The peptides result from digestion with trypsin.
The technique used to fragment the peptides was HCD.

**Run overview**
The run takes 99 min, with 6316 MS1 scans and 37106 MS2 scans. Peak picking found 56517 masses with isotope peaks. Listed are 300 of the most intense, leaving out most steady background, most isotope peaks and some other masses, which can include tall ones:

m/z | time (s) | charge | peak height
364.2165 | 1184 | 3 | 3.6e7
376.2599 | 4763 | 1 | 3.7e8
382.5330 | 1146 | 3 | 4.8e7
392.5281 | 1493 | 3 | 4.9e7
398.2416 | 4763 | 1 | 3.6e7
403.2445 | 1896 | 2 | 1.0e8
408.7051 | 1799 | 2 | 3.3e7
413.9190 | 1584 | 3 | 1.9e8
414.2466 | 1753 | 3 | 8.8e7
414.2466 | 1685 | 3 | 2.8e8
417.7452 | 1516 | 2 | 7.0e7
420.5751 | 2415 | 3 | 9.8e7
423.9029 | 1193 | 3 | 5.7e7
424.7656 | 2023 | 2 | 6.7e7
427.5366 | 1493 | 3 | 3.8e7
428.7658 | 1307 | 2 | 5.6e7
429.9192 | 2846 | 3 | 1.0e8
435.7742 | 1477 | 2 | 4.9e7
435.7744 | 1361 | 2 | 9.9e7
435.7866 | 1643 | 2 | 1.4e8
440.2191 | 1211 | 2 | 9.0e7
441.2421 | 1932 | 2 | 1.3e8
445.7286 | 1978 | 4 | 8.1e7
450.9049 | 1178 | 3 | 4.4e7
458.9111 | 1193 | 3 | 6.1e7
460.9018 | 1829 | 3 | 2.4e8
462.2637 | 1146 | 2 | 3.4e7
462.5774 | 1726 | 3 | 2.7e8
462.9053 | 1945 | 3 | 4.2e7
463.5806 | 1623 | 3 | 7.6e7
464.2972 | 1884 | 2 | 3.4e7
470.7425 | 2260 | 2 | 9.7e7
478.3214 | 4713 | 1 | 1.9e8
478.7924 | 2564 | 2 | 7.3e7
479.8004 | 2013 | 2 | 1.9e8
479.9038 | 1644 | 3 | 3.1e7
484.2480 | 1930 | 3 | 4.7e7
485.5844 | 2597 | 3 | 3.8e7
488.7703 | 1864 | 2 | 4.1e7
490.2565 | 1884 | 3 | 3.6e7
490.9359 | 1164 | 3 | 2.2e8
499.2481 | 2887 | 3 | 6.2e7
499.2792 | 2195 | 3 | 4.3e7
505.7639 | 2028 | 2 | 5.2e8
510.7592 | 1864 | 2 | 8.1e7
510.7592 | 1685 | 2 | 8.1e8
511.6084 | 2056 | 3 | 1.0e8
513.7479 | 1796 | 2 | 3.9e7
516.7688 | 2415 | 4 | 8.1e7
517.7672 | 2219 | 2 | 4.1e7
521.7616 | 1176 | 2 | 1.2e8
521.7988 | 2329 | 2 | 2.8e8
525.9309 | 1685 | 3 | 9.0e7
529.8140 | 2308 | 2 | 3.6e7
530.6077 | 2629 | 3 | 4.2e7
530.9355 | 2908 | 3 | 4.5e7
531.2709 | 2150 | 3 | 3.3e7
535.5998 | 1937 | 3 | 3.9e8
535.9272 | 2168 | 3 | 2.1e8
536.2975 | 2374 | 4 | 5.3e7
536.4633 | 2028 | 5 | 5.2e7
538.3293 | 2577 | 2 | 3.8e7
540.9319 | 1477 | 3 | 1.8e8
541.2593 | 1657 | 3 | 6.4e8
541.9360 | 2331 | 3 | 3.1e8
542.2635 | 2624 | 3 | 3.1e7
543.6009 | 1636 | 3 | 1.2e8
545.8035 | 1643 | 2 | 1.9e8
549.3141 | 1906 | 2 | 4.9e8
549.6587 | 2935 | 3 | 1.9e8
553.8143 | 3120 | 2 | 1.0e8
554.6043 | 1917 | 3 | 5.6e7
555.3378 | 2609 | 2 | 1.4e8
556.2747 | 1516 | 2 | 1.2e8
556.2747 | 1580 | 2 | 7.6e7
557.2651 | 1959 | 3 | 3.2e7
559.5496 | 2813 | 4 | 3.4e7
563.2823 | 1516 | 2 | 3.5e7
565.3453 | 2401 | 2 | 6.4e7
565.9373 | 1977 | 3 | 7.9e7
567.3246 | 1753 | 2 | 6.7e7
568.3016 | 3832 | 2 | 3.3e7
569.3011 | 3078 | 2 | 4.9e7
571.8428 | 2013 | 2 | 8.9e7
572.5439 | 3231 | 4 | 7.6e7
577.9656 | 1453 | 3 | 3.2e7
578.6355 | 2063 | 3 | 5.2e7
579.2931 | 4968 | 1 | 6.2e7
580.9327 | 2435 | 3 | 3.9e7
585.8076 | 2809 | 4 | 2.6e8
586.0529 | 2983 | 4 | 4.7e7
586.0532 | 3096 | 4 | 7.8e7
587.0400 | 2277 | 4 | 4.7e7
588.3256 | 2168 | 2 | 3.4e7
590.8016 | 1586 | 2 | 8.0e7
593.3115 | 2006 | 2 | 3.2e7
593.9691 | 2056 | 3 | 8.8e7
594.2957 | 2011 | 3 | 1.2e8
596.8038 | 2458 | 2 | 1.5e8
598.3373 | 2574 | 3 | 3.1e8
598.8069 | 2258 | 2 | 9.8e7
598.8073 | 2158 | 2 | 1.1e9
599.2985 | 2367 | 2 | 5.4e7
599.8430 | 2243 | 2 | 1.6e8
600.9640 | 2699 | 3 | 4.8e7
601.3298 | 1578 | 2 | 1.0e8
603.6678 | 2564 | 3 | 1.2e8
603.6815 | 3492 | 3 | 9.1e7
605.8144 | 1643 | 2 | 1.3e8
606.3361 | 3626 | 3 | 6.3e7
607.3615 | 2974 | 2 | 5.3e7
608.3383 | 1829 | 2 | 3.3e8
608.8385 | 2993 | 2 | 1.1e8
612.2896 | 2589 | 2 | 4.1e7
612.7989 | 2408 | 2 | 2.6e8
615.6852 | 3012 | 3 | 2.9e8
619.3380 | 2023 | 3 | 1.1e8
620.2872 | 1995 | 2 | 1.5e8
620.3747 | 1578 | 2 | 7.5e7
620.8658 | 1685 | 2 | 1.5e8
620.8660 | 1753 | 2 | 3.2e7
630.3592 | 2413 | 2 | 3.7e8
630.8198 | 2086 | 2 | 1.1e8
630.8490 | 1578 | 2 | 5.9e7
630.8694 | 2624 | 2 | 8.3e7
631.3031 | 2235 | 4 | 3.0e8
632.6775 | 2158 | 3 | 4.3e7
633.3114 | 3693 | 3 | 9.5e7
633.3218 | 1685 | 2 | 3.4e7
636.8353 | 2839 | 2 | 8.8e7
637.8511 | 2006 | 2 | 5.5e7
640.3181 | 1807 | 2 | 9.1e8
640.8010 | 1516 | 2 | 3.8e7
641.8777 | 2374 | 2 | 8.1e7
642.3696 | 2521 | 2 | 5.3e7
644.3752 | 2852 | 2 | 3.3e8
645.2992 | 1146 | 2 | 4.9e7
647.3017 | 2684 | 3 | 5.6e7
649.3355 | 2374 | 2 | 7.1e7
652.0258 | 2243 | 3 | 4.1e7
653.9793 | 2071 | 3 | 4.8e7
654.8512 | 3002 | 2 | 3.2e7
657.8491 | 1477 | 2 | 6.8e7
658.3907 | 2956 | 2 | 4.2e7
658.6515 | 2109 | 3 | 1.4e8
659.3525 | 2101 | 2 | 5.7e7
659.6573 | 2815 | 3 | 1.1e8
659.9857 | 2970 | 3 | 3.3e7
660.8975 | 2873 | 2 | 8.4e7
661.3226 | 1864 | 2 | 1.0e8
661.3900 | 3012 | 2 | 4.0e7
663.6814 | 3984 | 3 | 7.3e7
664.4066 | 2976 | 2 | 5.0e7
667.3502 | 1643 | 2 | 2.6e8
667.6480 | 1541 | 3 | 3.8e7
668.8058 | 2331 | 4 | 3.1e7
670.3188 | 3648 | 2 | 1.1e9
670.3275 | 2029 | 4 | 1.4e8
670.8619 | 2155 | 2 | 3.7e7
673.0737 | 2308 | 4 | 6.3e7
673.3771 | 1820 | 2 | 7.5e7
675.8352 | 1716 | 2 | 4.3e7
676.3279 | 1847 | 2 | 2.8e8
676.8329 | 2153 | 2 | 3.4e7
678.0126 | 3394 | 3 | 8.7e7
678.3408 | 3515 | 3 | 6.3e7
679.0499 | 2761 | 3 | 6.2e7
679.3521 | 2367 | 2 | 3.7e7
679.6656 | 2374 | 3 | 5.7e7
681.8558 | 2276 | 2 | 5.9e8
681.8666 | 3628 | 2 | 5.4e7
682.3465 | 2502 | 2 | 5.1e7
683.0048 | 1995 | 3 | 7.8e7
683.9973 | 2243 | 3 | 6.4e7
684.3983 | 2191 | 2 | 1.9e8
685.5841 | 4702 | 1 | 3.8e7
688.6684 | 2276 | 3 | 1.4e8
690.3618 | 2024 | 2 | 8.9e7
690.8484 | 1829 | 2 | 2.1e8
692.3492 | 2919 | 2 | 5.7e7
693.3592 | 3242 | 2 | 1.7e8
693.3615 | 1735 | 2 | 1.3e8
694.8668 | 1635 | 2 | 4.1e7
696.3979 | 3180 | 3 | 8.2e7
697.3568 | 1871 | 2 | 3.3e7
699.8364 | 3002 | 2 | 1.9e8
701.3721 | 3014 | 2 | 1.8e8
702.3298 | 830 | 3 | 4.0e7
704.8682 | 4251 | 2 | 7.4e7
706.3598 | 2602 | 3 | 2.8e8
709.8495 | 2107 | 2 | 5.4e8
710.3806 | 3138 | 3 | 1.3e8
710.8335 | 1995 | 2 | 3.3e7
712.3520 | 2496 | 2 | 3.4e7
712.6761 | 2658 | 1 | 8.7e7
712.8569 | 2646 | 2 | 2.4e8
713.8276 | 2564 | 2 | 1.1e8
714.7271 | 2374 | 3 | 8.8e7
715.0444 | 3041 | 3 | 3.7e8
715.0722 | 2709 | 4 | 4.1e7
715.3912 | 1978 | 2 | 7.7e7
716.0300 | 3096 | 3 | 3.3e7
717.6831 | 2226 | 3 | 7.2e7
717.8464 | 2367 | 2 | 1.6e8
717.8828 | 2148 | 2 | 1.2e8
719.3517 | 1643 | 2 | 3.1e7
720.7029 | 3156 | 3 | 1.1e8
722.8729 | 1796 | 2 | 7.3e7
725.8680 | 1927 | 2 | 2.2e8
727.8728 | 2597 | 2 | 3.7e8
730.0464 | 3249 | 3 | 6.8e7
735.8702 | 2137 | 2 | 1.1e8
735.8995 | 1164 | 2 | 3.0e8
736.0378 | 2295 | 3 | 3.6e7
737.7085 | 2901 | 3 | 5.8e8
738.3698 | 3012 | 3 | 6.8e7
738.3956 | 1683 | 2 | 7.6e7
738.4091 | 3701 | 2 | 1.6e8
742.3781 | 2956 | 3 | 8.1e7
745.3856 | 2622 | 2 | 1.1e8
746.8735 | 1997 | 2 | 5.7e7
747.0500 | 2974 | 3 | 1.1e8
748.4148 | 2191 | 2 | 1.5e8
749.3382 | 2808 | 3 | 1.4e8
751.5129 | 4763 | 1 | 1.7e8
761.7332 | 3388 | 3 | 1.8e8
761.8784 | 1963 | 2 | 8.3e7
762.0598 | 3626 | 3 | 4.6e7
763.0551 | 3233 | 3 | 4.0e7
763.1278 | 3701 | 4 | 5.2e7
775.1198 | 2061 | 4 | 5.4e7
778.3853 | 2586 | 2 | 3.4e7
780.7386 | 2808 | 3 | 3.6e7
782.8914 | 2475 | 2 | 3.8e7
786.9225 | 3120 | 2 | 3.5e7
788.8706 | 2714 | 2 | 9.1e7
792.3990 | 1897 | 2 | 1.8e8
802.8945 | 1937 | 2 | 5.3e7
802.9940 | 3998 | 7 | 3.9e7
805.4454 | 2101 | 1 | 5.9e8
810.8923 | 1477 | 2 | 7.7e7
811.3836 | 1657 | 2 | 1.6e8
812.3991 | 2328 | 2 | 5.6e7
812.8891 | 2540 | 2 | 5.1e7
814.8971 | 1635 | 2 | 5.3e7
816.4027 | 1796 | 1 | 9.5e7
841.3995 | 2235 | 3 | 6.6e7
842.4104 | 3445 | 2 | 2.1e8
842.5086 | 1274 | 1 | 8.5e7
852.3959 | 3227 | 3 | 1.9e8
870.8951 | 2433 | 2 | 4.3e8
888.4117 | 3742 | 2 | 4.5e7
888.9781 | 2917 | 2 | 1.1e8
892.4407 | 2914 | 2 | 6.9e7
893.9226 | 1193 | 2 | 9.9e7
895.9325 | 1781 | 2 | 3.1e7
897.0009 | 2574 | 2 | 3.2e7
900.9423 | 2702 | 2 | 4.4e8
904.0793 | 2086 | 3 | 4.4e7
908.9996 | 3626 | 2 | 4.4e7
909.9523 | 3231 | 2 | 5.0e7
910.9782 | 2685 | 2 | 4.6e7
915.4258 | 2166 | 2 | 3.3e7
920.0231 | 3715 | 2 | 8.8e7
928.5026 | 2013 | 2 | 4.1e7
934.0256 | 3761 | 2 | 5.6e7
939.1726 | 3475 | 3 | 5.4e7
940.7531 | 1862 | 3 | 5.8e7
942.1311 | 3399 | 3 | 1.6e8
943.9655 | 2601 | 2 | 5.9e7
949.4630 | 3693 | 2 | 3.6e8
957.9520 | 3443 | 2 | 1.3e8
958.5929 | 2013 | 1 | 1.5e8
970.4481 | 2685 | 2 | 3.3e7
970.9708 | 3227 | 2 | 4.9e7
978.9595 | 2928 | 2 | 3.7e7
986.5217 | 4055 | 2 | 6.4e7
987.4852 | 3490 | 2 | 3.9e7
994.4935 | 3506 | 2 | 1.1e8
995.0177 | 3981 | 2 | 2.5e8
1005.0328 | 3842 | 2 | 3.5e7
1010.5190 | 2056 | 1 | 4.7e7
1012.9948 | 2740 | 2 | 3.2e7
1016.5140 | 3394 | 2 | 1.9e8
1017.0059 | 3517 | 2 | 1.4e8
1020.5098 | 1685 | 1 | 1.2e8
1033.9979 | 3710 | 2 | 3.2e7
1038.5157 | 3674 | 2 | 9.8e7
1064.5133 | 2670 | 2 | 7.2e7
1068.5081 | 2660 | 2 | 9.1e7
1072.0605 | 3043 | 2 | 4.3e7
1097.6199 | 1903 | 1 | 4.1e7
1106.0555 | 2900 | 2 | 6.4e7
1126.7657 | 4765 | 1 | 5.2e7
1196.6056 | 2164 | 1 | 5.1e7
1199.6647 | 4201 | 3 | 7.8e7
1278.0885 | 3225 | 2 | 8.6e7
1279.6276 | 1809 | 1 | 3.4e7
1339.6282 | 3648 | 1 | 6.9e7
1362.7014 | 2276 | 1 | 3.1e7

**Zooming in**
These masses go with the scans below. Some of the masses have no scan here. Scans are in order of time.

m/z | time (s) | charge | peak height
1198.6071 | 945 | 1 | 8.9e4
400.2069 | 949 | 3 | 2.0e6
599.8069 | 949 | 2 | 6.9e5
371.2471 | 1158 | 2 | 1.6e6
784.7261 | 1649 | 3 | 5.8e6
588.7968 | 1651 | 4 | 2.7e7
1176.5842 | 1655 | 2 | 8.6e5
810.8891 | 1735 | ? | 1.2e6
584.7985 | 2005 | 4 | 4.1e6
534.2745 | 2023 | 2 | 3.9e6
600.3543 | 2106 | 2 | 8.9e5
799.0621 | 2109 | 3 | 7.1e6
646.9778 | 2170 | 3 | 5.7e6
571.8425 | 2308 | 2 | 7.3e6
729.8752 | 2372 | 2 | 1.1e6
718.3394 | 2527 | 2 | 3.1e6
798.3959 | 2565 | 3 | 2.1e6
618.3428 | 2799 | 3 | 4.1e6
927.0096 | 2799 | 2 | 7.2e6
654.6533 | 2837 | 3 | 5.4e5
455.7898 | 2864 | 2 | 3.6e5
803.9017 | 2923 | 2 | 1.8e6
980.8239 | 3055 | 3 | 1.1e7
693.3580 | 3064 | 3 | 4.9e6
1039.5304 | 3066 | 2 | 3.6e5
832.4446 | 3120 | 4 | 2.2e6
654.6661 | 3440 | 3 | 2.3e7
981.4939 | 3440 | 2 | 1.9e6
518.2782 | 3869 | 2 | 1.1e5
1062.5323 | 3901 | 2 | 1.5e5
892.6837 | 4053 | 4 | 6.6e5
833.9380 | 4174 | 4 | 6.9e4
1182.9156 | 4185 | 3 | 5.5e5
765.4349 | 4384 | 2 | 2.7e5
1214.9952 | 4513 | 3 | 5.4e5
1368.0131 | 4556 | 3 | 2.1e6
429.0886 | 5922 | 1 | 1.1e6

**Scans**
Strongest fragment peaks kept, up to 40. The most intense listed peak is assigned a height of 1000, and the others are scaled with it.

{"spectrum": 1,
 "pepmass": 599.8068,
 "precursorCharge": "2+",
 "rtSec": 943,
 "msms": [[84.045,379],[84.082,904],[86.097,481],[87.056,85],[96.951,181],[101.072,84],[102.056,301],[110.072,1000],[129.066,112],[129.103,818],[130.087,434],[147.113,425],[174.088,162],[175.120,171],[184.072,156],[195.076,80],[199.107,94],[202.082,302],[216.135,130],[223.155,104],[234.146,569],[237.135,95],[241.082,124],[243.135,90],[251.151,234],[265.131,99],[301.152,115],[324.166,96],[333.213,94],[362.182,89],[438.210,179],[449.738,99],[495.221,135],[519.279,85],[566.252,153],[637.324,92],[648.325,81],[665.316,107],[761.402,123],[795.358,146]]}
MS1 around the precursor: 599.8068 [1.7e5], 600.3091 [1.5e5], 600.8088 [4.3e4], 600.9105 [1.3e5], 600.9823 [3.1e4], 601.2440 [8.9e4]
Fragment annotation: y1 +K (147.113) | y2 +S (234.146) | y3 +V (333.213) | y5 +DA (519.279) | y6 +E (648.325) | y7 +L (761.402) | y8^2+ +H (449.738) | b2 +NS (202.082) | b3 +V (301.152) | b4 +H (438.210) | b7 +LED (795.358) | y1-H2O (129.103) | y1-NH3 (130.087) | y2-H2O (216.135) | b2-H2O (184.072) | a1 (87.056) | a2 (174.088) | int HL-CO (223.155) | int VH (237.135) | int LE (243.135) | int HL (251.151) | int SVH (324.166) | int HLED (495.221) | imm E-H2O (84.045) | imm K-NH3 (84.082) | imm L/I (86.097) | imm E (102.056) | imm H (110.072)
Top candidate: NSVHLEDAVSK, secure

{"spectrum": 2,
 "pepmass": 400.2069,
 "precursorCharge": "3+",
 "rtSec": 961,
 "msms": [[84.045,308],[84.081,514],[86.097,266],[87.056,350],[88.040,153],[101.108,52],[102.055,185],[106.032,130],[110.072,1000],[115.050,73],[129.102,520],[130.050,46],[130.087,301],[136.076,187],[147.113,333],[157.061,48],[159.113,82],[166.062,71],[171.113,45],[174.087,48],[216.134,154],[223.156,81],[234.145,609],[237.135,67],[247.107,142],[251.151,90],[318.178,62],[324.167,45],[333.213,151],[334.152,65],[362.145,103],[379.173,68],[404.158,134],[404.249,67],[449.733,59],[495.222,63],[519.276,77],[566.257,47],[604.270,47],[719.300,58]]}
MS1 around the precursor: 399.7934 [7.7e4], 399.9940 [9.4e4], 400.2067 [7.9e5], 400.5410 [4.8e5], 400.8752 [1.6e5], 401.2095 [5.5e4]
Same neutral mass as scan 1, at another charge and at about the same time. Recurring here: scan 1's y1, y2, y3, y5 and y8^2+.
Fragment annotation: y1 +K (147.113) | y2 +S (234.145) | y3 +V (333.213) | y4 +A (404.249) | y5 +D (519.276) | y8^2+ +HLE (449.733) | y1-H2O (129.102) | y1-NH3 (130.087) | y2-H2O (216.134) | a1 (87.056) | a2 (174.087) | int AV (171.113) | int HL-CO (223.156) | int VH (237.135) | int HL (251.151) | int SVH (324.167) | int HLED (495.222) | imm E-H2O (84.045) | imm K-NH3 (84.081) | imm L/I (86.097) | imm D (88.040) | imm K (101.108) | imm E (102.055) | imm H (110.072)
Top candidate: NSVHLEDAVSK, secure

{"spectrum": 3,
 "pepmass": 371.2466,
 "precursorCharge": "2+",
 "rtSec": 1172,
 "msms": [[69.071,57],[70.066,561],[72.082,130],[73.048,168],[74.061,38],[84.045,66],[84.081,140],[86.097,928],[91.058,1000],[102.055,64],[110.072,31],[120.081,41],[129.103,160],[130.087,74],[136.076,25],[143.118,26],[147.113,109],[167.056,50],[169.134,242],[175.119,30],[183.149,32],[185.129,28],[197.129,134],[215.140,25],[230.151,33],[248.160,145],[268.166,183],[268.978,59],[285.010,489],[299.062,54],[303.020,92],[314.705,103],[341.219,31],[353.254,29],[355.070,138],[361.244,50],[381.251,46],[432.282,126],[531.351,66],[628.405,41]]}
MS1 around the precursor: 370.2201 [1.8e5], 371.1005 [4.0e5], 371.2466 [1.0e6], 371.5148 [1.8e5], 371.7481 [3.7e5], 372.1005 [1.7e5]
Fragment annotation: y1 +K (147.113) | y2 +T (248.160) | y3 +L (361.244) | y4 +A (432.282) | y5 +V (531.351) | y6 +P (628.405) | y6^2+ (314.705) | b4 (381.251) | y1-H2O (129.103) | y1-NH3 (130.087) | y2-H2O (230.151) | a2 (183.149) | a4 (353.254) | int PV-CO (169.134) | int AL (185.129) | int PV (197.129) | int LT (215.140) | int PVA (268.166) | imm P (70.066) | imm V (72.082) | imm T (74.061) | imm K-NH3 (84.081) | imm L/I (86.097)
Top candidate: IPVALTK, secure

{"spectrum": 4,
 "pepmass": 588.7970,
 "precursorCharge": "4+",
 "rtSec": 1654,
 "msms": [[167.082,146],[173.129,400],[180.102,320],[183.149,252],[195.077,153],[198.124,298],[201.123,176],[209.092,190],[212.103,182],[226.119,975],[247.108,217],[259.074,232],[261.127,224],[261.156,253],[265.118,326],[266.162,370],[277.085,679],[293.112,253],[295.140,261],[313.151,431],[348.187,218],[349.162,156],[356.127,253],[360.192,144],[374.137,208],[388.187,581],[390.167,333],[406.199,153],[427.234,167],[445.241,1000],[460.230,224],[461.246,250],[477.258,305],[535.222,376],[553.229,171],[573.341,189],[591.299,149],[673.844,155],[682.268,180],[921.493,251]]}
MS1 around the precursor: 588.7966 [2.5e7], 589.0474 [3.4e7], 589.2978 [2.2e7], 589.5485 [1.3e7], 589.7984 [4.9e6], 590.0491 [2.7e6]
Fragment annotation: y2 +NK (261.156) | y3 +S (348.187) | y4 +P (445.241) | y5 +K (573.341) | y8 +PNH (921.493) | y8^2+ (461.246) | b2 +EY (293.112) | b3 +L (406.199) | b4 +M(+15.99) (553.229) | b5 +E (682.268) | y4-H2O (427.234) | y12-NH3^2+ (673.844) | b3-H2O (388.187) | b4-H2O (535.222) | a2 (265.118) | int PQS-H2O (295.140) | int PQS (313.151) | int PNH (349.162) | int M(+15.99)EP-H2O (356.127) | int M(+15.99)EP (374.137) | int LM(+15.99)E (390.167) | int PNHK (477.258)
Top candidate: EYLM(+15.99)EPLPQSINPNHKPSNK, probable

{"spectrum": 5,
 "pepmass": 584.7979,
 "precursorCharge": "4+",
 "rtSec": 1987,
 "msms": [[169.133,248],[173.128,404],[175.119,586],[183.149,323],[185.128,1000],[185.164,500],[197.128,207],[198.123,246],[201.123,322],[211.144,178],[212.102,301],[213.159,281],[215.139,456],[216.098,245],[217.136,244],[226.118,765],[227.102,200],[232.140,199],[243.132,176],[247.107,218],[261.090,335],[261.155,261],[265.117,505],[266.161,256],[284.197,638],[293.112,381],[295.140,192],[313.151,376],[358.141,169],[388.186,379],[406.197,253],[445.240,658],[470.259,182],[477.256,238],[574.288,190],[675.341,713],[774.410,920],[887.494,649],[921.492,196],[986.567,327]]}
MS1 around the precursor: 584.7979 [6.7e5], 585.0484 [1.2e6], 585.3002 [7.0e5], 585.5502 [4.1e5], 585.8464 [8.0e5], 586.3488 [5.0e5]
Against scan 4, this peptide measures about 16.00 Da lighter. Shared peaks include scan 4's b2, b3, y2, y4 and y8.
Fragment annotation: y2 +NK (261.155) | y4 +PS (445.240) | y8 (921.492) | b2 +EY (293.112) | b3 +L (406.197) | b3-H2O (388.186) | a2 (265.117)
Top candidate: EYLMEPLPQSINPNHKPSNK, probable

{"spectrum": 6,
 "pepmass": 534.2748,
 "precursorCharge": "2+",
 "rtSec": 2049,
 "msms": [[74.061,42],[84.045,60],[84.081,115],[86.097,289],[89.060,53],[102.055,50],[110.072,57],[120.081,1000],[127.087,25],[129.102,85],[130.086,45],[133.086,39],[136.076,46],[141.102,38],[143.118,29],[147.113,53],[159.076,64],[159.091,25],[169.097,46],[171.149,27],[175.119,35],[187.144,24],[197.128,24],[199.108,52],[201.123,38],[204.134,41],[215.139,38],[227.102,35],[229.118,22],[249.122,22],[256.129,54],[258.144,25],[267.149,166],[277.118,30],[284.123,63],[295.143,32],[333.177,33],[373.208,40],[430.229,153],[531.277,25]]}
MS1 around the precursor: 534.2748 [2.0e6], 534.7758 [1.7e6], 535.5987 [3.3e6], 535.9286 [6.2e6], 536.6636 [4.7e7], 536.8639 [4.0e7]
Fragment annotation: y1 +K (147.113) | y2 +G (204.134) | b2 +FF (295.143) | y1-H2O (129.102) | y1-NH3 (130.086) | a2 (267.149) | int FE-CO (249.122) | int FE (277.118) | imm E-H2O (84.045) | imm K-NH3 (84.081) | imm E (102.055) | imm H (110.072) | imm F (120.081)
Top candidate: FFERHFGK, favoured

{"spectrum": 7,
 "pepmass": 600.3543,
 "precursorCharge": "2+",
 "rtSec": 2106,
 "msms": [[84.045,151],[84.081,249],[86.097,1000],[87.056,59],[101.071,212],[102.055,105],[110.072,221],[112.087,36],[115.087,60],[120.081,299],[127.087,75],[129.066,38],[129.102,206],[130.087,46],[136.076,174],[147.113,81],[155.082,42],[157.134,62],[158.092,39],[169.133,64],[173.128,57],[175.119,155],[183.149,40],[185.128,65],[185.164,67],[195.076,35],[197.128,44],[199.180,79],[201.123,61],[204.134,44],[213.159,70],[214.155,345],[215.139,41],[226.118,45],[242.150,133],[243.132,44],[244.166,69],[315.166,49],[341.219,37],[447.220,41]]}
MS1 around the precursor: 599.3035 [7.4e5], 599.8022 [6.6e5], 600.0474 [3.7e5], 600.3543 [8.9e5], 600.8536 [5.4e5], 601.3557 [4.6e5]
Fragment annotation: y1 +K (147.113) | y2 +G (204.134) | y4 +NE (447.220) | b1 +(+57.02)-A (129.066) | b2 +I (242.150) | b3 +V (341.219) | y1-H2O (129.102) | y1-NH3 (130.087) | y3-H2O (315.166) | a1 (101.071) | a2 (214.155) | int VT-CO (173.128) | int IV-CO (185.164) | int VT (201.123) | int IV (213.159) | imm E-H2O (84.045) | imm K-NH3 (84.081) | imm L/I (86.097) | imm N (87.056) | imm E (102.055)
Top candidate: (+57.02)-AIVIVTVNEGK, favoured

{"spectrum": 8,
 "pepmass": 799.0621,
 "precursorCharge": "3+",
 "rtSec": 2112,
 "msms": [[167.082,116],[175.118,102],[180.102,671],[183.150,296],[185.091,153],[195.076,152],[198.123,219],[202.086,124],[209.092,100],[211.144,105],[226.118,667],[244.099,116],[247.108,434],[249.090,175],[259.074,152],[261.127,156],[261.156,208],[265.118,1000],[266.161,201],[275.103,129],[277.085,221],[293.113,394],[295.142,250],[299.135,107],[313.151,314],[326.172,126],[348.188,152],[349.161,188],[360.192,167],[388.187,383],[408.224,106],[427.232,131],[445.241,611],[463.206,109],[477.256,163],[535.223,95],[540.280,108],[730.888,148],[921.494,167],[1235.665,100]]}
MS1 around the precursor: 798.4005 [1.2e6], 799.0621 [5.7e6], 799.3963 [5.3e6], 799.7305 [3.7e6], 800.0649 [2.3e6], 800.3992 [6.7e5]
Fragment annotation: -
Top candidate: unidentified

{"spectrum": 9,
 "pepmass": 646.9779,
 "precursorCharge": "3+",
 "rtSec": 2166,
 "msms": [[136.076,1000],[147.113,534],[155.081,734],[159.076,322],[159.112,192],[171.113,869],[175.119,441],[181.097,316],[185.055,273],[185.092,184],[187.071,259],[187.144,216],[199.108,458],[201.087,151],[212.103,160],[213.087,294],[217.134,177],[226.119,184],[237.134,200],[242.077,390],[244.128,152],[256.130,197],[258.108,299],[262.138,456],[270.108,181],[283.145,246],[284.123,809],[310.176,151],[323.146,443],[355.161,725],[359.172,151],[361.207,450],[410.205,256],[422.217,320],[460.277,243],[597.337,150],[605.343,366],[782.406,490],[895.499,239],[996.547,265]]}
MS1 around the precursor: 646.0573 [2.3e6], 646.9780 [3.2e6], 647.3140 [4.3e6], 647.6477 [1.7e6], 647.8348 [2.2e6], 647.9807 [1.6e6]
Fragment annotation: y1 +K (147.113) | y2 +D (262.138) | y3 +V (361.207) | y4 +V (460.277) | y5 +H (597.337) | y7 +GQ (782.406) | y8 +I (895.499) | y9 +T (996.547) | y2-H2O (244.128) | b3-H2O (242.077) | int TPG (256.130) | int GEA (258.108) | int PGE (284.123) | int GQH (323.146) | int PGEA (355.161) | int GQHV (422.217)
Top candidate: GSDPTPGEAMTIGQHVVDK, probable

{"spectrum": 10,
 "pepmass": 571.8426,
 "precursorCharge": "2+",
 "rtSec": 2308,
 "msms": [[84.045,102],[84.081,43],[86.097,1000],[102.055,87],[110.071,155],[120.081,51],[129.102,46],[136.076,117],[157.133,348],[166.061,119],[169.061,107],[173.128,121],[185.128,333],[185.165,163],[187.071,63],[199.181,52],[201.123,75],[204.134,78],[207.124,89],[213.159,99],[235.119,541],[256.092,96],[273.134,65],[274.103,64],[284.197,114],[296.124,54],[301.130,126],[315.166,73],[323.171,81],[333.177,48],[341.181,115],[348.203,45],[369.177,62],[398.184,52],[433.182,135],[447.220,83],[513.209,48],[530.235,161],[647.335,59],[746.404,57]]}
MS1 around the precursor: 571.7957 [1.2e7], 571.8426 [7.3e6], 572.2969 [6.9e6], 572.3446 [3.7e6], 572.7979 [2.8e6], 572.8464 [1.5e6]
Fragment annotation: y2 +GK (204.134) | y3 +E (333.177) | y4 +N (447.220) | y6 +TV (647.335) | y7 +V (746.404) | b2 +AI (185.128) | b3 +V (284.197) | y1-H2O (129.102) | y3-H2O (315.166) | a2 (157.133) | int EG-H2O (169.061) | int VT-CO (173.128) | int IV-CO (185.165) | int EG (187.071) | int VT (201.123) | int IV (213.159) | imm E-H2O (84.045) | imm K-NH3 (84.081) | imm L/I (86.097) | imm E (102.055)
Top candidate: AIVIVTVNEGK, secure

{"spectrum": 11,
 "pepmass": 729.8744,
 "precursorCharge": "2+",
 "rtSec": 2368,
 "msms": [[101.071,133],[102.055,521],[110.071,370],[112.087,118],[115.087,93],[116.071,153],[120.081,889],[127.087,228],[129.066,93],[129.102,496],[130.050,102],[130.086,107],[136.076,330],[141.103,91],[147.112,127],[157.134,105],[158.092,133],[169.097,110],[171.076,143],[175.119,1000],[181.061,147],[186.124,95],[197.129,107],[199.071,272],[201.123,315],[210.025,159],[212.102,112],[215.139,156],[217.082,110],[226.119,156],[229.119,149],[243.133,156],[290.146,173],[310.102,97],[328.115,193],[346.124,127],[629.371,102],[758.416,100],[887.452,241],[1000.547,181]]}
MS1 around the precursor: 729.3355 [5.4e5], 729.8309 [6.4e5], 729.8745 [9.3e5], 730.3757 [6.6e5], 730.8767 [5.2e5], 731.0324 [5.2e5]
Fragment annotation: y1 +R (175.119) | y6 (629.371) | y7 +E (758.416) | y8 +E (887.452) | y9 +I (1000.547) | b2 +ES (217.082) | b3 +E (346.124) | y1-NH3 (158.092) | b2-H2O (199.071) | b3-H2O (328.115) | a1 (102.055) | imm R-NH3 (112.087)
Top candidate: ESELIEENALGVR, secure

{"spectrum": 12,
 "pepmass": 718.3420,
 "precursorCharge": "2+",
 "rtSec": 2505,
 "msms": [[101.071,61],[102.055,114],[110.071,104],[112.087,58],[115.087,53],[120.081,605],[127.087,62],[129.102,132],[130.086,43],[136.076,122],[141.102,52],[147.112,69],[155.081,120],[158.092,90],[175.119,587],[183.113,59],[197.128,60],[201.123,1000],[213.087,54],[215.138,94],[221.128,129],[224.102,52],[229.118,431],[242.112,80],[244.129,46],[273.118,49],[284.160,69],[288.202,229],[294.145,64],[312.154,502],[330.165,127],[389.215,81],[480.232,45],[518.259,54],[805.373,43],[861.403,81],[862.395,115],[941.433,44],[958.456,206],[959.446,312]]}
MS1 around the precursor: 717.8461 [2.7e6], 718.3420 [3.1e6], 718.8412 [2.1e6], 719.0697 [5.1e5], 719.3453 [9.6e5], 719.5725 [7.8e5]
Fragment annotation: y1 +R (175.119) | y3 +VD (389.215) | y4 +E (518.259) | y7 +SAQ(+0.98) (805.373) | y8 +G (862.395) | y9 +P (959.446) | y9^2+ (480.232) | b2 +DL (229.118) | b3 +T (330.165) | y1-NH3 (158.092) | y2-NH3 (273.118) | y9-H2O (941.433) | b3-H2O (312.154) | a2 (201.123) | int PG-CO (127.087) | int PG (155.081) | int LT-H2O (197.128) | int LT (215.138) | int PGS-H2O (224.102) | int PGS (242.112) | imm E (102.055) | imm R-NH3 (112.087) | imm F (120.081)
Top candidate: DLTFPGSAQ(+0.98)EVDR, probable

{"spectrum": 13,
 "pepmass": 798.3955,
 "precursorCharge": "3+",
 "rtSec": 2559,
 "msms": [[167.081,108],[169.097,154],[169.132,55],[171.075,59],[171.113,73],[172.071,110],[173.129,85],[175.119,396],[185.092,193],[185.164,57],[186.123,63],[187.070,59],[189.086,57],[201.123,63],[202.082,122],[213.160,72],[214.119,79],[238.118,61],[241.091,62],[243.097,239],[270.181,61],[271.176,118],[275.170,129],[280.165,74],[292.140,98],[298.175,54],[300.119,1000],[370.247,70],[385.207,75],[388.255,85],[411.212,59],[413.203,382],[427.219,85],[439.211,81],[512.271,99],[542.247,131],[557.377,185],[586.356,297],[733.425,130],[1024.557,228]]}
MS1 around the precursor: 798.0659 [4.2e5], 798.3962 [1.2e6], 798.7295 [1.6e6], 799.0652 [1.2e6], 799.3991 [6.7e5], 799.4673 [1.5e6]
Fragment annotation: y3 +GAK (275.170) | y4 +L (388.255) | y6 +PT (586.356) | y7 +F (733.425) | y10 +PGH (1024.557) | b2 +GN (172.071) | y2-NH3 (201.123) | y4-H2O (370.247) | b3-H2O (241.091)
Top candidate: GNSTSNVPAPSIEDPGHFPTLGAK, probable

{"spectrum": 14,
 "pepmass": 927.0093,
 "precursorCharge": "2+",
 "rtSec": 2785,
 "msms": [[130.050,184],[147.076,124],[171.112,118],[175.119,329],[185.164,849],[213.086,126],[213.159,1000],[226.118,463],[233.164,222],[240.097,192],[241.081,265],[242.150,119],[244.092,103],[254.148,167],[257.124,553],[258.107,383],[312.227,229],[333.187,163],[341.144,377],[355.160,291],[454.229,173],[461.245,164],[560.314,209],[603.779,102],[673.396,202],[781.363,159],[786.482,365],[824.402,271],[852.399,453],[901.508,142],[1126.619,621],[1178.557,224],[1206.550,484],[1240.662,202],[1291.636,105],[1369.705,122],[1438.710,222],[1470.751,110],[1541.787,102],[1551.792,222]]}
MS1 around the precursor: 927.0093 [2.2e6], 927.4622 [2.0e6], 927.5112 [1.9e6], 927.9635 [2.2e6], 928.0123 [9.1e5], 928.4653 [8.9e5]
Fragment annotation: y1 +R (175.119) | y3 +SA (333.187) | y4 +Q (461.245) | y5 +V (560.314) | y6 +I (673.396) | y7 +I (786.482) | y8 +D (901.508) | y10 +PQ (1126.619) | y11 +N (1240.662) | y12 +E (1369.705) | y13 +T (1470.751) | y14 +A (1541.787) | b2 +VI (213.159) | b3 +V (312.227) | a2 (185.164) | int VA (171.112) | int PQ (226.118) | int EN (244.092) | int ENP (341.144) | int PQDI (454.229)
Top candidate: VIVATENPQDIIVQSAR, secure

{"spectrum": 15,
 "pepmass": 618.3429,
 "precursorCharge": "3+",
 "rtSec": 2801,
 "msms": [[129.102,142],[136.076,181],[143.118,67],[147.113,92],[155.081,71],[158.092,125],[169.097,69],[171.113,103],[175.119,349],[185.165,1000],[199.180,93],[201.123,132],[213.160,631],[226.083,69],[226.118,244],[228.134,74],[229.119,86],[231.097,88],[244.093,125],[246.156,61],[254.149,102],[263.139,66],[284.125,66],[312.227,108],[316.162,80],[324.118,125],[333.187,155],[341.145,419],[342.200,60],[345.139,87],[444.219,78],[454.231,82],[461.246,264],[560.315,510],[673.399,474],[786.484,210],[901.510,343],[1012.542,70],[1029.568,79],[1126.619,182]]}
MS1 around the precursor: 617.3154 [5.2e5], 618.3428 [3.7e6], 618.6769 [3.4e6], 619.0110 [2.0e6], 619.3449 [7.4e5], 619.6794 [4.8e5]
The same neutral mass as scan 14, in a different charge state and at about the same time. Shared peaks include that scan's y1, y3, y4, y5, y6, y7, y8 and y10.
Fragment annotation: y1 +R (175.119) | y2 +A (246.156) | y3 +S (333.187) | y4 +Q (461.246) | y5 +V (560.315) | y6 +I (673.399) | y7 +I (786.484) | y8 +D (901.510) | y9 +Q (1029.568) | y10 +P (1126.619) | b2 +VI (213.160) | b3 +V (312.227) | y1-NH3 (158.092) | y3-NH3 (316.162) | y4-NH3 (444.219) | y9-NH3 (1012.542) | a2 (185.165) | int VA-CO (143.118) | int VA (171.113) | int DI-CO (201.123) | int EN-H2O (226.083) | int PQ (226.118) | int VQ (228.134) | int DI (229.119) | int TE (231.097) | int EN (244.093) | int ENP (341.145) | int DII (342.200) | int TEN (345.139) | int PQDI (454.231)
Top candidate: VIVATENPQDIIVQSAR, secure

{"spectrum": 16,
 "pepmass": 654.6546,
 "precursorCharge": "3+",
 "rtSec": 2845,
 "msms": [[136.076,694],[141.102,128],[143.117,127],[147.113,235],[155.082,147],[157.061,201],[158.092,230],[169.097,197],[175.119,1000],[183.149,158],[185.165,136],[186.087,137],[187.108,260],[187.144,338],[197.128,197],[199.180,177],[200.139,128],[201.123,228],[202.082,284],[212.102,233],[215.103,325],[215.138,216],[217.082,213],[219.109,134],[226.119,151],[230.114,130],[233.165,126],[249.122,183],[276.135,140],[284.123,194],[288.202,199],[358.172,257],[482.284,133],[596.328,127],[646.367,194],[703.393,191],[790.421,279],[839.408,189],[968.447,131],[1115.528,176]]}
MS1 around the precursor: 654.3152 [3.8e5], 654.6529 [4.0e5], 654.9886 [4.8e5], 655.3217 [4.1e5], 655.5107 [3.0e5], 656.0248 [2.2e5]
Fragment annotation: y1 +R (175.119) | y2 +I (288.202) | y4 +GH (482.284) | y5 +N (596.328) | y7 +NE (839.408) | y8 +E (968.447) | y9 +F (1115.528) | b2 +SN (202.082) | y1-NH3 (158.092)
Top candidate: SNRFQTLFENENGHIR, secure

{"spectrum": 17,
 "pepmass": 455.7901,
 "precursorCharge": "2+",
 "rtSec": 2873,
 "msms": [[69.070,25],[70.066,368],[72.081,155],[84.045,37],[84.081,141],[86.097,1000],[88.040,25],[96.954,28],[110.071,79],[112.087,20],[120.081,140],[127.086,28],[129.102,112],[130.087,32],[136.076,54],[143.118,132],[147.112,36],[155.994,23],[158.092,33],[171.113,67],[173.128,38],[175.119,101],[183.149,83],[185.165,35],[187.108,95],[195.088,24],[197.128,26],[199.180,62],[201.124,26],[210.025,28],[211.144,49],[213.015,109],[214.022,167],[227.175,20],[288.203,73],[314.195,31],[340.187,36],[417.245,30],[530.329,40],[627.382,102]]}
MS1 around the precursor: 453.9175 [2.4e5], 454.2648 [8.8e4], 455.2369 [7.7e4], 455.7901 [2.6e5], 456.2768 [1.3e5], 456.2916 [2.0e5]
Fragment annotation: y1 +R (175.119) | y2 +I (288.203) | y3 +E (417.245) | y4 +L (530.329) | y5 +P (627.382) | y5^2+ (314.195) | b2 +GL (171.113) | y1-NH3 (158.092) | a2 (143.118) | int LP-CO (183.149) | int LL-CO (199.180) | int LP (211.144) | int LL (227.175) | int PLE (340.187) | imm P (70.066) | imm E-H2O (84.045) | imm L/I (86.097) | imm R-NH3 (112.087)
Top candidate: GLLPLEIR, probable

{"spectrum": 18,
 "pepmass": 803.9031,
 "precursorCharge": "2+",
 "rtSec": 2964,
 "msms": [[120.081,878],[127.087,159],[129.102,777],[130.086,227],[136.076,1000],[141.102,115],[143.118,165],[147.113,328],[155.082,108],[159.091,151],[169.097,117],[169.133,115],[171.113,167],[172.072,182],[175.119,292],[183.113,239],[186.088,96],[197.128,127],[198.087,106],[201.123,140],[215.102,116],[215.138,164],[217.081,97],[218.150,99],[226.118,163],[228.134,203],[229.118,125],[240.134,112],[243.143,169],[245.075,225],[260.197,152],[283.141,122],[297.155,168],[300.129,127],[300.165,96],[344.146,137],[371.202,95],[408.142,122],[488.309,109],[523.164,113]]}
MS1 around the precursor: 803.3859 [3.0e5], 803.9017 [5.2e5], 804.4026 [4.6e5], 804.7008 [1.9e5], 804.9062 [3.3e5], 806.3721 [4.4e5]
Fragment annotation: y1 +K (147.113) | y2 +L (260.197) | y4 +VE (488.309) | b3 +GGG (172.072) | y1-H2O (129.102) | y1-NH3 (130.086) | int VGA (228.134) | int VDE (344.146) | int DEY (408.142) | int DEYD (523.164) | imm Y (136.076)
Top candidate: GGGVGAVVDEYDVELK, probable

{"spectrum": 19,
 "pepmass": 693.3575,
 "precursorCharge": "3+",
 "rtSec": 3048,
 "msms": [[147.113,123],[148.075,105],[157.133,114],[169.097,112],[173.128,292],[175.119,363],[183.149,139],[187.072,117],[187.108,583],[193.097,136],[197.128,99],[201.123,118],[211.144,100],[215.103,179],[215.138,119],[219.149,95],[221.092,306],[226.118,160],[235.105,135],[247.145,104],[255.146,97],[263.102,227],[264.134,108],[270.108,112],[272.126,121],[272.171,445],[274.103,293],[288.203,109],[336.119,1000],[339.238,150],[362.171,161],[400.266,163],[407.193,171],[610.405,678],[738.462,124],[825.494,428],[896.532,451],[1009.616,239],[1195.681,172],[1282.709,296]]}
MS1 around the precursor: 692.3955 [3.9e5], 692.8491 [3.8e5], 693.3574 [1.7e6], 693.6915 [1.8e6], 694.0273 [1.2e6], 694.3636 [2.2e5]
Fragment annotation: y1 +R (175.119) | y2 +P (272.171) | y3 +K (400.266) | y5 +PI (610.405) | y6 +Q (738.462) | y7 +S (825.494) | y8 +A (896.532) | y9 +L (1009.616) | y11 +GE (1195.681) | y12 +S (1282.709) | b2 +YG (221.092) | b3 +D (336.119) | y2-NH3 (255.146) | a2 (193.097) | int VS-H2O (169.097) | int PI-CO (183.149) | int GE (187.072) | int VS (187.108) | int PI (211.144) | int DV (215.103) | int VF-CO (219.149) | int QP (226.118) | int FD-CO (235.105) | int VF (247.145) | int FD (263.102) | int GDV (272.126) | int SGE (274.103) | int PIK (339.238) | int DVF (362.171)
Top candidate: YGDVFDVSGELASQPIKPR, secure

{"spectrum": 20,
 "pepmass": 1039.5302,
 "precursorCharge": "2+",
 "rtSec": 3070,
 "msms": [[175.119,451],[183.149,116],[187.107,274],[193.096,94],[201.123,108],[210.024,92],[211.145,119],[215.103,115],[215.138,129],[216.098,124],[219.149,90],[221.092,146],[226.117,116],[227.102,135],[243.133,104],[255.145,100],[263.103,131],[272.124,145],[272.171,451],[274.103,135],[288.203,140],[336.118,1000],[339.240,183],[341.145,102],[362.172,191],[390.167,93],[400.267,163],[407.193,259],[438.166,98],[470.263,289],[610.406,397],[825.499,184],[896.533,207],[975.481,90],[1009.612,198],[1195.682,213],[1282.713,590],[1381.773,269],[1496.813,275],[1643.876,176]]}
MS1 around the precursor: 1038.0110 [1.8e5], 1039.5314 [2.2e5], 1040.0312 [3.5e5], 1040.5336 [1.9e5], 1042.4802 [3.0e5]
Same neutral mass as scan 19, at another charge and at about the same time. Shared peaks include that scan's y2, y3, y5, y7, y8, y9, y11 and y12.
Fragment annotation: y1 +R (175.119) | y2 +P (272.171) | y3 +K (400.267) | y5 +PI (610.406) | y7 +SQ (825.499) | y8 +A (896.533) | y9 +L (1009.612) | y11 +GE (1195.682) | y12 +S (1282.713) | y13 +V (1381.773) | y14 +D (1496.813) | y15 +F (1643.876) | b2 +YG (221.092) | b3 +D (336.118) | y2-NH3 (255.145) | a2 (193.096) | int PI-CO (183.149) | int VS (187.107) | int PI (211.145) | int DV (215.103) | int EL-CO (215.138) | int SQ (216.098) | int QP (226.117) | int EL (243.133) | int FD (263.103) | int GDV (272.124) | int SGE (274.103) | int PIK (339.240) | int DVF (362.172)
Top candidate: YGDVFDVSGELASQPIKPR, secure

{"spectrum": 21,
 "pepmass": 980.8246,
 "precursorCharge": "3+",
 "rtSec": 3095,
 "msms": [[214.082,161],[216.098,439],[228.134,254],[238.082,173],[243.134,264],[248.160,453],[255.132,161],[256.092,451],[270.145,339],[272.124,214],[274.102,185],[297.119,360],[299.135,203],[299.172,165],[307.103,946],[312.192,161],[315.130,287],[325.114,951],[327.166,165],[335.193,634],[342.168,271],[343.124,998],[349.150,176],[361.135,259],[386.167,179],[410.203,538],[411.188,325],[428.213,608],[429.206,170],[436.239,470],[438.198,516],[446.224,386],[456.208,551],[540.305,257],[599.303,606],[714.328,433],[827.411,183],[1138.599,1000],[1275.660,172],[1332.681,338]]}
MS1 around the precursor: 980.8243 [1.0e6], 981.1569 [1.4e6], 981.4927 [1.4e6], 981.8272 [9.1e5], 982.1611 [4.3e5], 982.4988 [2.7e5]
Fragment annotation: y2 +TK (248.160) | y12^2+ (714.328) | b2 +QV (228.134) | b4 +EA (428.213) | y8-NH3^2+ (456.208) | b4-H2O (410.203) | b4-NH3 (411.188)
Top candidate: QVEALKMENSNLRQELEDNSNHLTK, outside chance

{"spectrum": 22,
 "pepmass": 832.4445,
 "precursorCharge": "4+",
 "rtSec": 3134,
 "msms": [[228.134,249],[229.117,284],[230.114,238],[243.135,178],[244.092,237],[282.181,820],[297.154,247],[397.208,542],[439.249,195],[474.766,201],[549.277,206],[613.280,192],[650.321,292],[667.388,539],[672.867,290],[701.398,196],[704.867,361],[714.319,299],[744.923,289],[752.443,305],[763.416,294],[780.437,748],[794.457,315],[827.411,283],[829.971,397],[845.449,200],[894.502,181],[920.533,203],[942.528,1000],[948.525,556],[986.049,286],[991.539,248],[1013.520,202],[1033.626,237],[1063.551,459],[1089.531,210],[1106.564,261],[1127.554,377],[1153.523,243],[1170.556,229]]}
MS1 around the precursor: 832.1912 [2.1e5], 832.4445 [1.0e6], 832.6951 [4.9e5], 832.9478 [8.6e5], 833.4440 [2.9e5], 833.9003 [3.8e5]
Fragment annotation: y5 (667.388) | b8 (780.437) | b9^2+ +P (439.249) | b10 +A (948.525) | b10^2+ (474.766) | b8-NH3 (763.416) | a8 (752.443) | a10 (920.533) | int PAL (282.181) | int GAPA (297.154) | int PQ(+0.98)AV (397.208)
Top candidate: GDRLPLGAPALM(+15.99)MSPQ(+0.98)AVSPGLVRPELLHER picked at isotope +2, outside chance / GDRLPLGAPALMM(+15.99)SPQAVSPGLVRPELLHER picked at isotope +3, outside chance / GDRLPLGAPALM(+15.99)MSPQAVSPGLVRPELLHER picked at isotope +3, outside chance

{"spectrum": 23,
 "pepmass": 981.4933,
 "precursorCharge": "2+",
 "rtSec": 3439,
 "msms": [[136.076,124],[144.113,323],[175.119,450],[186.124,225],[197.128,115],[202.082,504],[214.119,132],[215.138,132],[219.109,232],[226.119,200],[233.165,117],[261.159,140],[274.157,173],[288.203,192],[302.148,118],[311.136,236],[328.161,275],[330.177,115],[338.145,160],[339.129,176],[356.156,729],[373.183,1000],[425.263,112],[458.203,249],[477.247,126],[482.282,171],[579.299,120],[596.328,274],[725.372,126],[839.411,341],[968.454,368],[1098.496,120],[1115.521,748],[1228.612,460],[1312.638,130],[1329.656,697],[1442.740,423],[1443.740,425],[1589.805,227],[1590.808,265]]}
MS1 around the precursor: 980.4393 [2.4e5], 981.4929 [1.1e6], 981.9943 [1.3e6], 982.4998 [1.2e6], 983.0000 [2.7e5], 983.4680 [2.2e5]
Same neutral mass as scan 16, in a different charge state, but 10 min later. Recurring here: that scan's b2, y1, y2, y4, y5, y7, y8 and y9.
Fragment annotation: y1 +R (175.119) | y2 +I (288.203) | y3 +H (425.263) | y4 +G (482.282) | y5 +N (596.328) | y6 +E (725.372) | y7 +N (839.411) | y8 +E (968.454) | y9 +F (1115.521) | y10 +L (1228.612) | y11 +T (1329.656) | b2 +SN (202.082) | y5-NH3 (579.299) | y9-NH3 (1098.496) | y11-NH3 (1312.638) | int TL-H2O (197.128) | int TL (215.138) | int LF-CO (233.165) | int LF (261.159)
Top candidate: SNRFQTLFENENGHIR, probable

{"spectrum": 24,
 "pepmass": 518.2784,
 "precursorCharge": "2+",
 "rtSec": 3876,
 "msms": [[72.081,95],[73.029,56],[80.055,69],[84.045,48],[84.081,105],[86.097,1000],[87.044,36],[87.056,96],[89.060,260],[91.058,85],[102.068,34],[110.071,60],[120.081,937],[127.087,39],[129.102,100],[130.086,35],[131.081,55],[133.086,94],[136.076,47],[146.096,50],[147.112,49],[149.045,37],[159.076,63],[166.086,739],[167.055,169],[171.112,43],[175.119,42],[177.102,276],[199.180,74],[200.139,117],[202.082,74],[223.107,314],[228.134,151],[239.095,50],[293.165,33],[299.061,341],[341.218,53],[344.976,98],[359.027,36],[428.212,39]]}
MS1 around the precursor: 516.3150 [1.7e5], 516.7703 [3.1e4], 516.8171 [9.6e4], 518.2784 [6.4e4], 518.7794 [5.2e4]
Fragment annotation: -
Top candidate: not identified

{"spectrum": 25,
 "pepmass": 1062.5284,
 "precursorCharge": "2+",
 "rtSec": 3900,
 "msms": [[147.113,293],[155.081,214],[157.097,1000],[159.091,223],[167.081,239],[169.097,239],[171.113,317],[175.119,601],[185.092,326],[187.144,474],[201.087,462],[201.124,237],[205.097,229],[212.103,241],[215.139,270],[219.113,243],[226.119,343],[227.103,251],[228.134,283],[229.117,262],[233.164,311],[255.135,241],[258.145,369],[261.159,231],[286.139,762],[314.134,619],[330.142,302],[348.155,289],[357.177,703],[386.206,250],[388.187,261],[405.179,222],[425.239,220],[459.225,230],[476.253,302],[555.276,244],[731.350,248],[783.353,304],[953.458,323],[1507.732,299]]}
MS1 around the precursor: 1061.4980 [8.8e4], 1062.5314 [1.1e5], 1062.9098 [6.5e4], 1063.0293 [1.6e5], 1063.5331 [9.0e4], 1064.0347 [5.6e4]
Fragment annotation: y1 +K (147.113) | y6 (783.353) | y8 +GL (953.458) | y13 (1507.732) | b2 +GV (157.097) | b3 +E (286.139) | b4 +A (357.177) | y3-H2O (386.206) | a3 (258.145) | int PTD (314.134) | int EAF-H2O (330.142) | int EAF (348.155) | int PTDLQ (555.276)
Top candidate: GVEAFIPTDLQGLSEYEQK, probable

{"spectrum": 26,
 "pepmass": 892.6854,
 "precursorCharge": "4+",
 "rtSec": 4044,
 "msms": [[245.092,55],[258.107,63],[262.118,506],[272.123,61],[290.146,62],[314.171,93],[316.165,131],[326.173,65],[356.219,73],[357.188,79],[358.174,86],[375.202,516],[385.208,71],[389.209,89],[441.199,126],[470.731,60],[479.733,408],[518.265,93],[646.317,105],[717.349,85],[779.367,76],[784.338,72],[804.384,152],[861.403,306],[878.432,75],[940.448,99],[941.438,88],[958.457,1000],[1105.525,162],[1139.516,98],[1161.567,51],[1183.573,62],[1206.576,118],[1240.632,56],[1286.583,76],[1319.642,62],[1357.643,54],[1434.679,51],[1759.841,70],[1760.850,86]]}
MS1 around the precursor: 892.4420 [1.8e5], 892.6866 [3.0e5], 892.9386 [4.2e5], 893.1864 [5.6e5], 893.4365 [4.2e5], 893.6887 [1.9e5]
Fragment annotation: y2 +DR (290.146) | y3 +V (389.209) | y4 +E (518.265) | y5 +Q (646.317) | y6 +A (717.349) | y7 +S (804.384) | y8 +G (861.403) | y9 +P (958.457) | y9^2+ (479.733) | y10 +F (1105.525) | y11 +T (1206.576) | y12 +L (1319.642) | y13 +D (1434.679) | y16 +PVE (1759.841) | b2 +NF (262.118) | b3 +L (375.202) | y9-H2O (940.448) | y9-NH3 (941.438) | y9-H2O^2+ (470.731) | b2-NH3 (245.092) | b3-H2O (357.188) | b3-NH3 (358.174) | int QE (258.107) | int PVE (326.173) | int PVED (441.199) | y16 13C (1760.850)
Top candidate: NFLAGEEDNVISQIQKPVEDLTFPGSAQEVDR plus a sodium ion in place of a proton (+21.982 Da), site not determined, uncertain

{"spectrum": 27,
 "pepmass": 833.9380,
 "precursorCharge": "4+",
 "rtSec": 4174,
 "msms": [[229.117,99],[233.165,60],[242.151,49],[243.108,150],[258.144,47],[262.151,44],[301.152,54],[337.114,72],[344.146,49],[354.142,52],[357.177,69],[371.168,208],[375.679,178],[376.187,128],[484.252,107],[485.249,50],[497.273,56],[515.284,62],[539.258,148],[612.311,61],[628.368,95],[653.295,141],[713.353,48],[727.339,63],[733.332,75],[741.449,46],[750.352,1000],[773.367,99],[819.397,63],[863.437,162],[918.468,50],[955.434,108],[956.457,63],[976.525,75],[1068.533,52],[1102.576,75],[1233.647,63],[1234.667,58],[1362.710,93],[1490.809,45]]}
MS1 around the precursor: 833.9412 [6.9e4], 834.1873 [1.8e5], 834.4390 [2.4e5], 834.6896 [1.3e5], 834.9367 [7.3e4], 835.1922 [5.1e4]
Fragment annotation: y2 +SR (262.151) | y3 +N (376.187) | y4 +Y (539.258) | y5 +N (653.295) | y6 +P (750.352) | y6^2+ (375.679) | y7 +L (863.437) | y8 +L (976.525) | y11 +GSL (1233.647) | y12 +E (1362.710) | y13 +K (1490.809) | b2 +NQ (243.108) | b3 +Q (371.168) | b4 +L (484.252) | b5 +Q (612.311) | b6 +D (727.339) | b8 +LD (955.434) | b9 +I (1068.533) | y6-NH3 (733.332) | b3-NH3 (354.142) | int DL (229.117) | int QL (242.151) | int KE (258.144) | int VNS (301.152) | int DLD (344.146) | int LQD (357.177)
Top candidate: NQQLQDLDIFVNSVDIKEGSLLLPNYNSR, favoured / NQQLQDLDLFVNSVDLKEGSLLLPNYNSR, outside chance

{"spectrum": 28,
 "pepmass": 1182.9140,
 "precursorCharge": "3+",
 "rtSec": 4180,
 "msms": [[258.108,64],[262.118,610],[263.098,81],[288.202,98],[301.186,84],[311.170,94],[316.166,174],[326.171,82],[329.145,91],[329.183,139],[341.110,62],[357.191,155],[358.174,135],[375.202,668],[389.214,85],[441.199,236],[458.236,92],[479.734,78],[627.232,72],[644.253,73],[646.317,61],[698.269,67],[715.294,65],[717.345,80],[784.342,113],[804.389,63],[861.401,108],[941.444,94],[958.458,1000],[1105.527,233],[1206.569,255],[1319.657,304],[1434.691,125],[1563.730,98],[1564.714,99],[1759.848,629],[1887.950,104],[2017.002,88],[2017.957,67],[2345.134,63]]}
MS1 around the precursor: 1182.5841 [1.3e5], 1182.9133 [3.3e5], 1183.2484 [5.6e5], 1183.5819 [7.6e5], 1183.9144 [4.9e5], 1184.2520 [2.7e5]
Fragment annotation: y3 +VDR (389.214) | y5 +QE (646.317) | y6 +A (717.345) | y7 +S (804.389) | y8 +G (861.401) | y9 +P (958.458) | y9^2+ (479.734) | y10 +F (1105.527) | y11 +T (1206.569) | y12 +L (1319.657) | y13 +D (1434.691) | y14 +E (1563.730) | y16 +PV (1759.848) | y17 +K (1887.950) | b2 +NF (262.118) | b3 +L (375.202) | y9-NH3 (941.444) | b3-H2O (357.191) | b3-NH3 (358.174) | int QE (258.108) | int ISQ-H2O (311.170) | int PVE (326.171) | int AQE (329.145) | int ISQ (329.183) | int PVED (441.199)
Top candidate: NFLAGEEDN(+0.98)VISQIQKPVEDLTFPGSAQEVDR, outside chance / NFLAGEEDNVISQIQ(+0.98)KPVEDLTFPGSAQEVDR, outside chance / NFLAGEEDNVISQ(+0.98)IQKPVEDLTFPGSAQEVDR, outside chance / NFLAGEEDNVISQIQKPVEDLTFPGSAQEVDR picked at isotope +1, outside chance

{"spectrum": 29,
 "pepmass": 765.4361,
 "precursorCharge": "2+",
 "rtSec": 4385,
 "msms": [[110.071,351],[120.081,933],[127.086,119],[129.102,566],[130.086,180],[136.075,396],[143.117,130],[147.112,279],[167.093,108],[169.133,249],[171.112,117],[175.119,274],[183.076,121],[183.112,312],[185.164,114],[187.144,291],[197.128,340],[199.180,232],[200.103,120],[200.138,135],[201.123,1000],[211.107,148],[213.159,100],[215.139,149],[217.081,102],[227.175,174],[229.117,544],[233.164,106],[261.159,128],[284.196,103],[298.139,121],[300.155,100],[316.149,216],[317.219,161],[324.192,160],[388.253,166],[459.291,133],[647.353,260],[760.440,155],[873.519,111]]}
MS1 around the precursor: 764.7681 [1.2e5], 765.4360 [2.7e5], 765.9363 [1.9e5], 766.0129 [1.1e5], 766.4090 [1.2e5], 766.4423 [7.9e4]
Fragment annotation: y1 +K (147.112) | y3 +GL (317.219) | y4 +A (388.253) | y5 +A (459.291) | y7 +GM (647.353) | y8 +L (760.440) | y9 +L (873.519) | b2 +EV (229.117) | y1-H2O (129.102) | y1-NH3 (130.086) | b2-H2O (211.107) | b3-H2O (324.192) | a2 (201.123) | int AAG (200.103) | int LLG (284.196) | int LSD-H2O (298.139) | int LSD (316.149)
Top candidate: EVLSDILLGMAAGLK, secure

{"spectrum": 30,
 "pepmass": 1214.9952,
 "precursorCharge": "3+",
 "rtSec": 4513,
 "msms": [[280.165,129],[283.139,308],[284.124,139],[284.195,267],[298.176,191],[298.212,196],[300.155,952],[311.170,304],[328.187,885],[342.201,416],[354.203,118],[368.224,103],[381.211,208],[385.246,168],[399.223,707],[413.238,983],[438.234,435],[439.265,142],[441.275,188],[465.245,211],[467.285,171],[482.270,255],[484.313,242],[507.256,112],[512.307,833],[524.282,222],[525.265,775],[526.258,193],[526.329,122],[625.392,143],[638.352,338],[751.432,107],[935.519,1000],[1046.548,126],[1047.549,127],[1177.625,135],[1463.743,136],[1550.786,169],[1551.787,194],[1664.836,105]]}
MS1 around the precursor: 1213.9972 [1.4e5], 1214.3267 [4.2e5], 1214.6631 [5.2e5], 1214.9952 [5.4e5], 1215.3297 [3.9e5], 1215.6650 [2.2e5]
Fragment annotation: y3 +FSK (381.211) | y4 +G (438.234) | y5 +S (525.265) | y6 +L (638.352) | y7 +I (751.432) | b3 +VLD (328.187) | b4 +L (441.275) | b5 +A (512.307) | b6 +L (625.392) | y5-H2O (507.256) | y6-NH3^2+ (311.170) | a5 (484.313) | int PGQ (283.139) | int LAL (298.212) | int DLA (300.155) | int LDL (342.201) | int LDLA (413.238) | int PGQLQ (524.282)
Top candidate: VLDLALPVNRPGQLQSFLLSGSQNQQSILSGFSK picked at isotope +1, probable

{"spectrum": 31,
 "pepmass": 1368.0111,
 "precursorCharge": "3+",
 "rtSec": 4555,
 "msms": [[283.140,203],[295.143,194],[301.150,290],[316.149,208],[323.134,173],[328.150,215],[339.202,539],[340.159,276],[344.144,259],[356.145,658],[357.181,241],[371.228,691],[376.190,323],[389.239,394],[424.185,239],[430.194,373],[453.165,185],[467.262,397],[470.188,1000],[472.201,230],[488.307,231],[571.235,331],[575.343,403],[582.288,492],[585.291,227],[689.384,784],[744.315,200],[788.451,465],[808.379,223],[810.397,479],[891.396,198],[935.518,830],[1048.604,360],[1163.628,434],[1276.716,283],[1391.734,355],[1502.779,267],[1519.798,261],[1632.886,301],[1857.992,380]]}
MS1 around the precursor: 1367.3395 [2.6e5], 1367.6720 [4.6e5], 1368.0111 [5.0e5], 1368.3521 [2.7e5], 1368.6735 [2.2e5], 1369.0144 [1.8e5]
Fragment annotation: -
Top candidate: unknown

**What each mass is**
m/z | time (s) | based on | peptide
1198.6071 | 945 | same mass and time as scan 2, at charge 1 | NSVHLEDAVSK
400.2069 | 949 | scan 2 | NSVHLEDAVSK
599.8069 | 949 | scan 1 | NSVHLEDAVSK
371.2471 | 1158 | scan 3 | IPVALTK
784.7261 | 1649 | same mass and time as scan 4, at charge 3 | EYLM(+15.99)EPLPQSINPNHKPSNK
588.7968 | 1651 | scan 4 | EYLM(+15.99)EPLPQSINPNHKPSNK
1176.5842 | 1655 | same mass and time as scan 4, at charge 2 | EYLM(+15.99)EPLPQSINPNHKPSNK
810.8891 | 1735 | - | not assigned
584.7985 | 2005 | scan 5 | EYLMEPLPQSINPNHKPSNK
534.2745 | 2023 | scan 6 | FFERHFGK (uncertain)
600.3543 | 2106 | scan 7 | (+57.02)-AIVIVTVNEGK (uncertain)
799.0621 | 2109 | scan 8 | not assigned
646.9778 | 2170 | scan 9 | GSDPTPGEAMTIGQHVVDK
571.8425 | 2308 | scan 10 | AIVIVTVNEGK
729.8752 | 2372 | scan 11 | ESELIEENALGVR
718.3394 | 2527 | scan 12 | DLTFPGSAQ(+0.98)EVDR
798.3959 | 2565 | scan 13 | GNSTSNVPAPSIEDPGHFPTLGAK
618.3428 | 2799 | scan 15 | VIVATENPQDIIVQSAR
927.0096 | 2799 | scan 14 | VIVATENPQDIIVQSAR
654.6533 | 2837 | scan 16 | SNRFQTLFENENGHIR
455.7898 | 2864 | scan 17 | GLLPLEIR
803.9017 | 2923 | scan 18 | GGGVGAVVDEYDVELK
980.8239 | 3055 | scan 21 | QVEALKMENSNLRQELEDNSNHLTK (only a guess)
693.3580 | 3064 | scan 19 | YGDVFDVSGELASQPIKPR
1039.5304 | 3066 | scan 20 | YGDVFDVSGELASQPIKPR
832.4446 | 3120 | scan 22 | GDRLPLGAPALM(+15.99)MSPQ(+0.98)AVSPGLVRPELLHER picked at isotope +2 (only a guess)
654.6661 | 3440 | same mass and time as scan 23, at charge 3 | SNRFQTLFENENGHIR
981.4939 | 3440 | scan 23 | SNRFQTLFENENGHIR
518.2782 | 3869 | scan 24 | not assigned
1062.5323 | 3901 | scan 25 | GVEAFIPTDLQGLSEYEQK
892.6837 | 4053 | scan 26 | NFLAGEEDNVISQIQKPVEDLTFPGSAQEVDR, carrying a sodium ion in place of a proton (+21.982 Da) at an undetermined site (only a guess)
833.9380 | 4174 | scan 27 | NQQLQDLDIFVNSVDIKEGSLLLPNYNSR (I or L uncertain)
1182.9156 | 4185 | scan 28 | NFLAGEEDN(+0.98)VISQIQKPVEDLTFPGSAQEVDR (modification uncertain)
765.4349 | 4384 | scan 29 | EVLSDILLGMAAGLK
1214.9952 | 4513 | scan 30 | VLDLALPVNRPGQLQSFLLSGSQNQQSILSGFSK picked at isotope +1
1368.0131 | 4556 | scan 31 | not assigned
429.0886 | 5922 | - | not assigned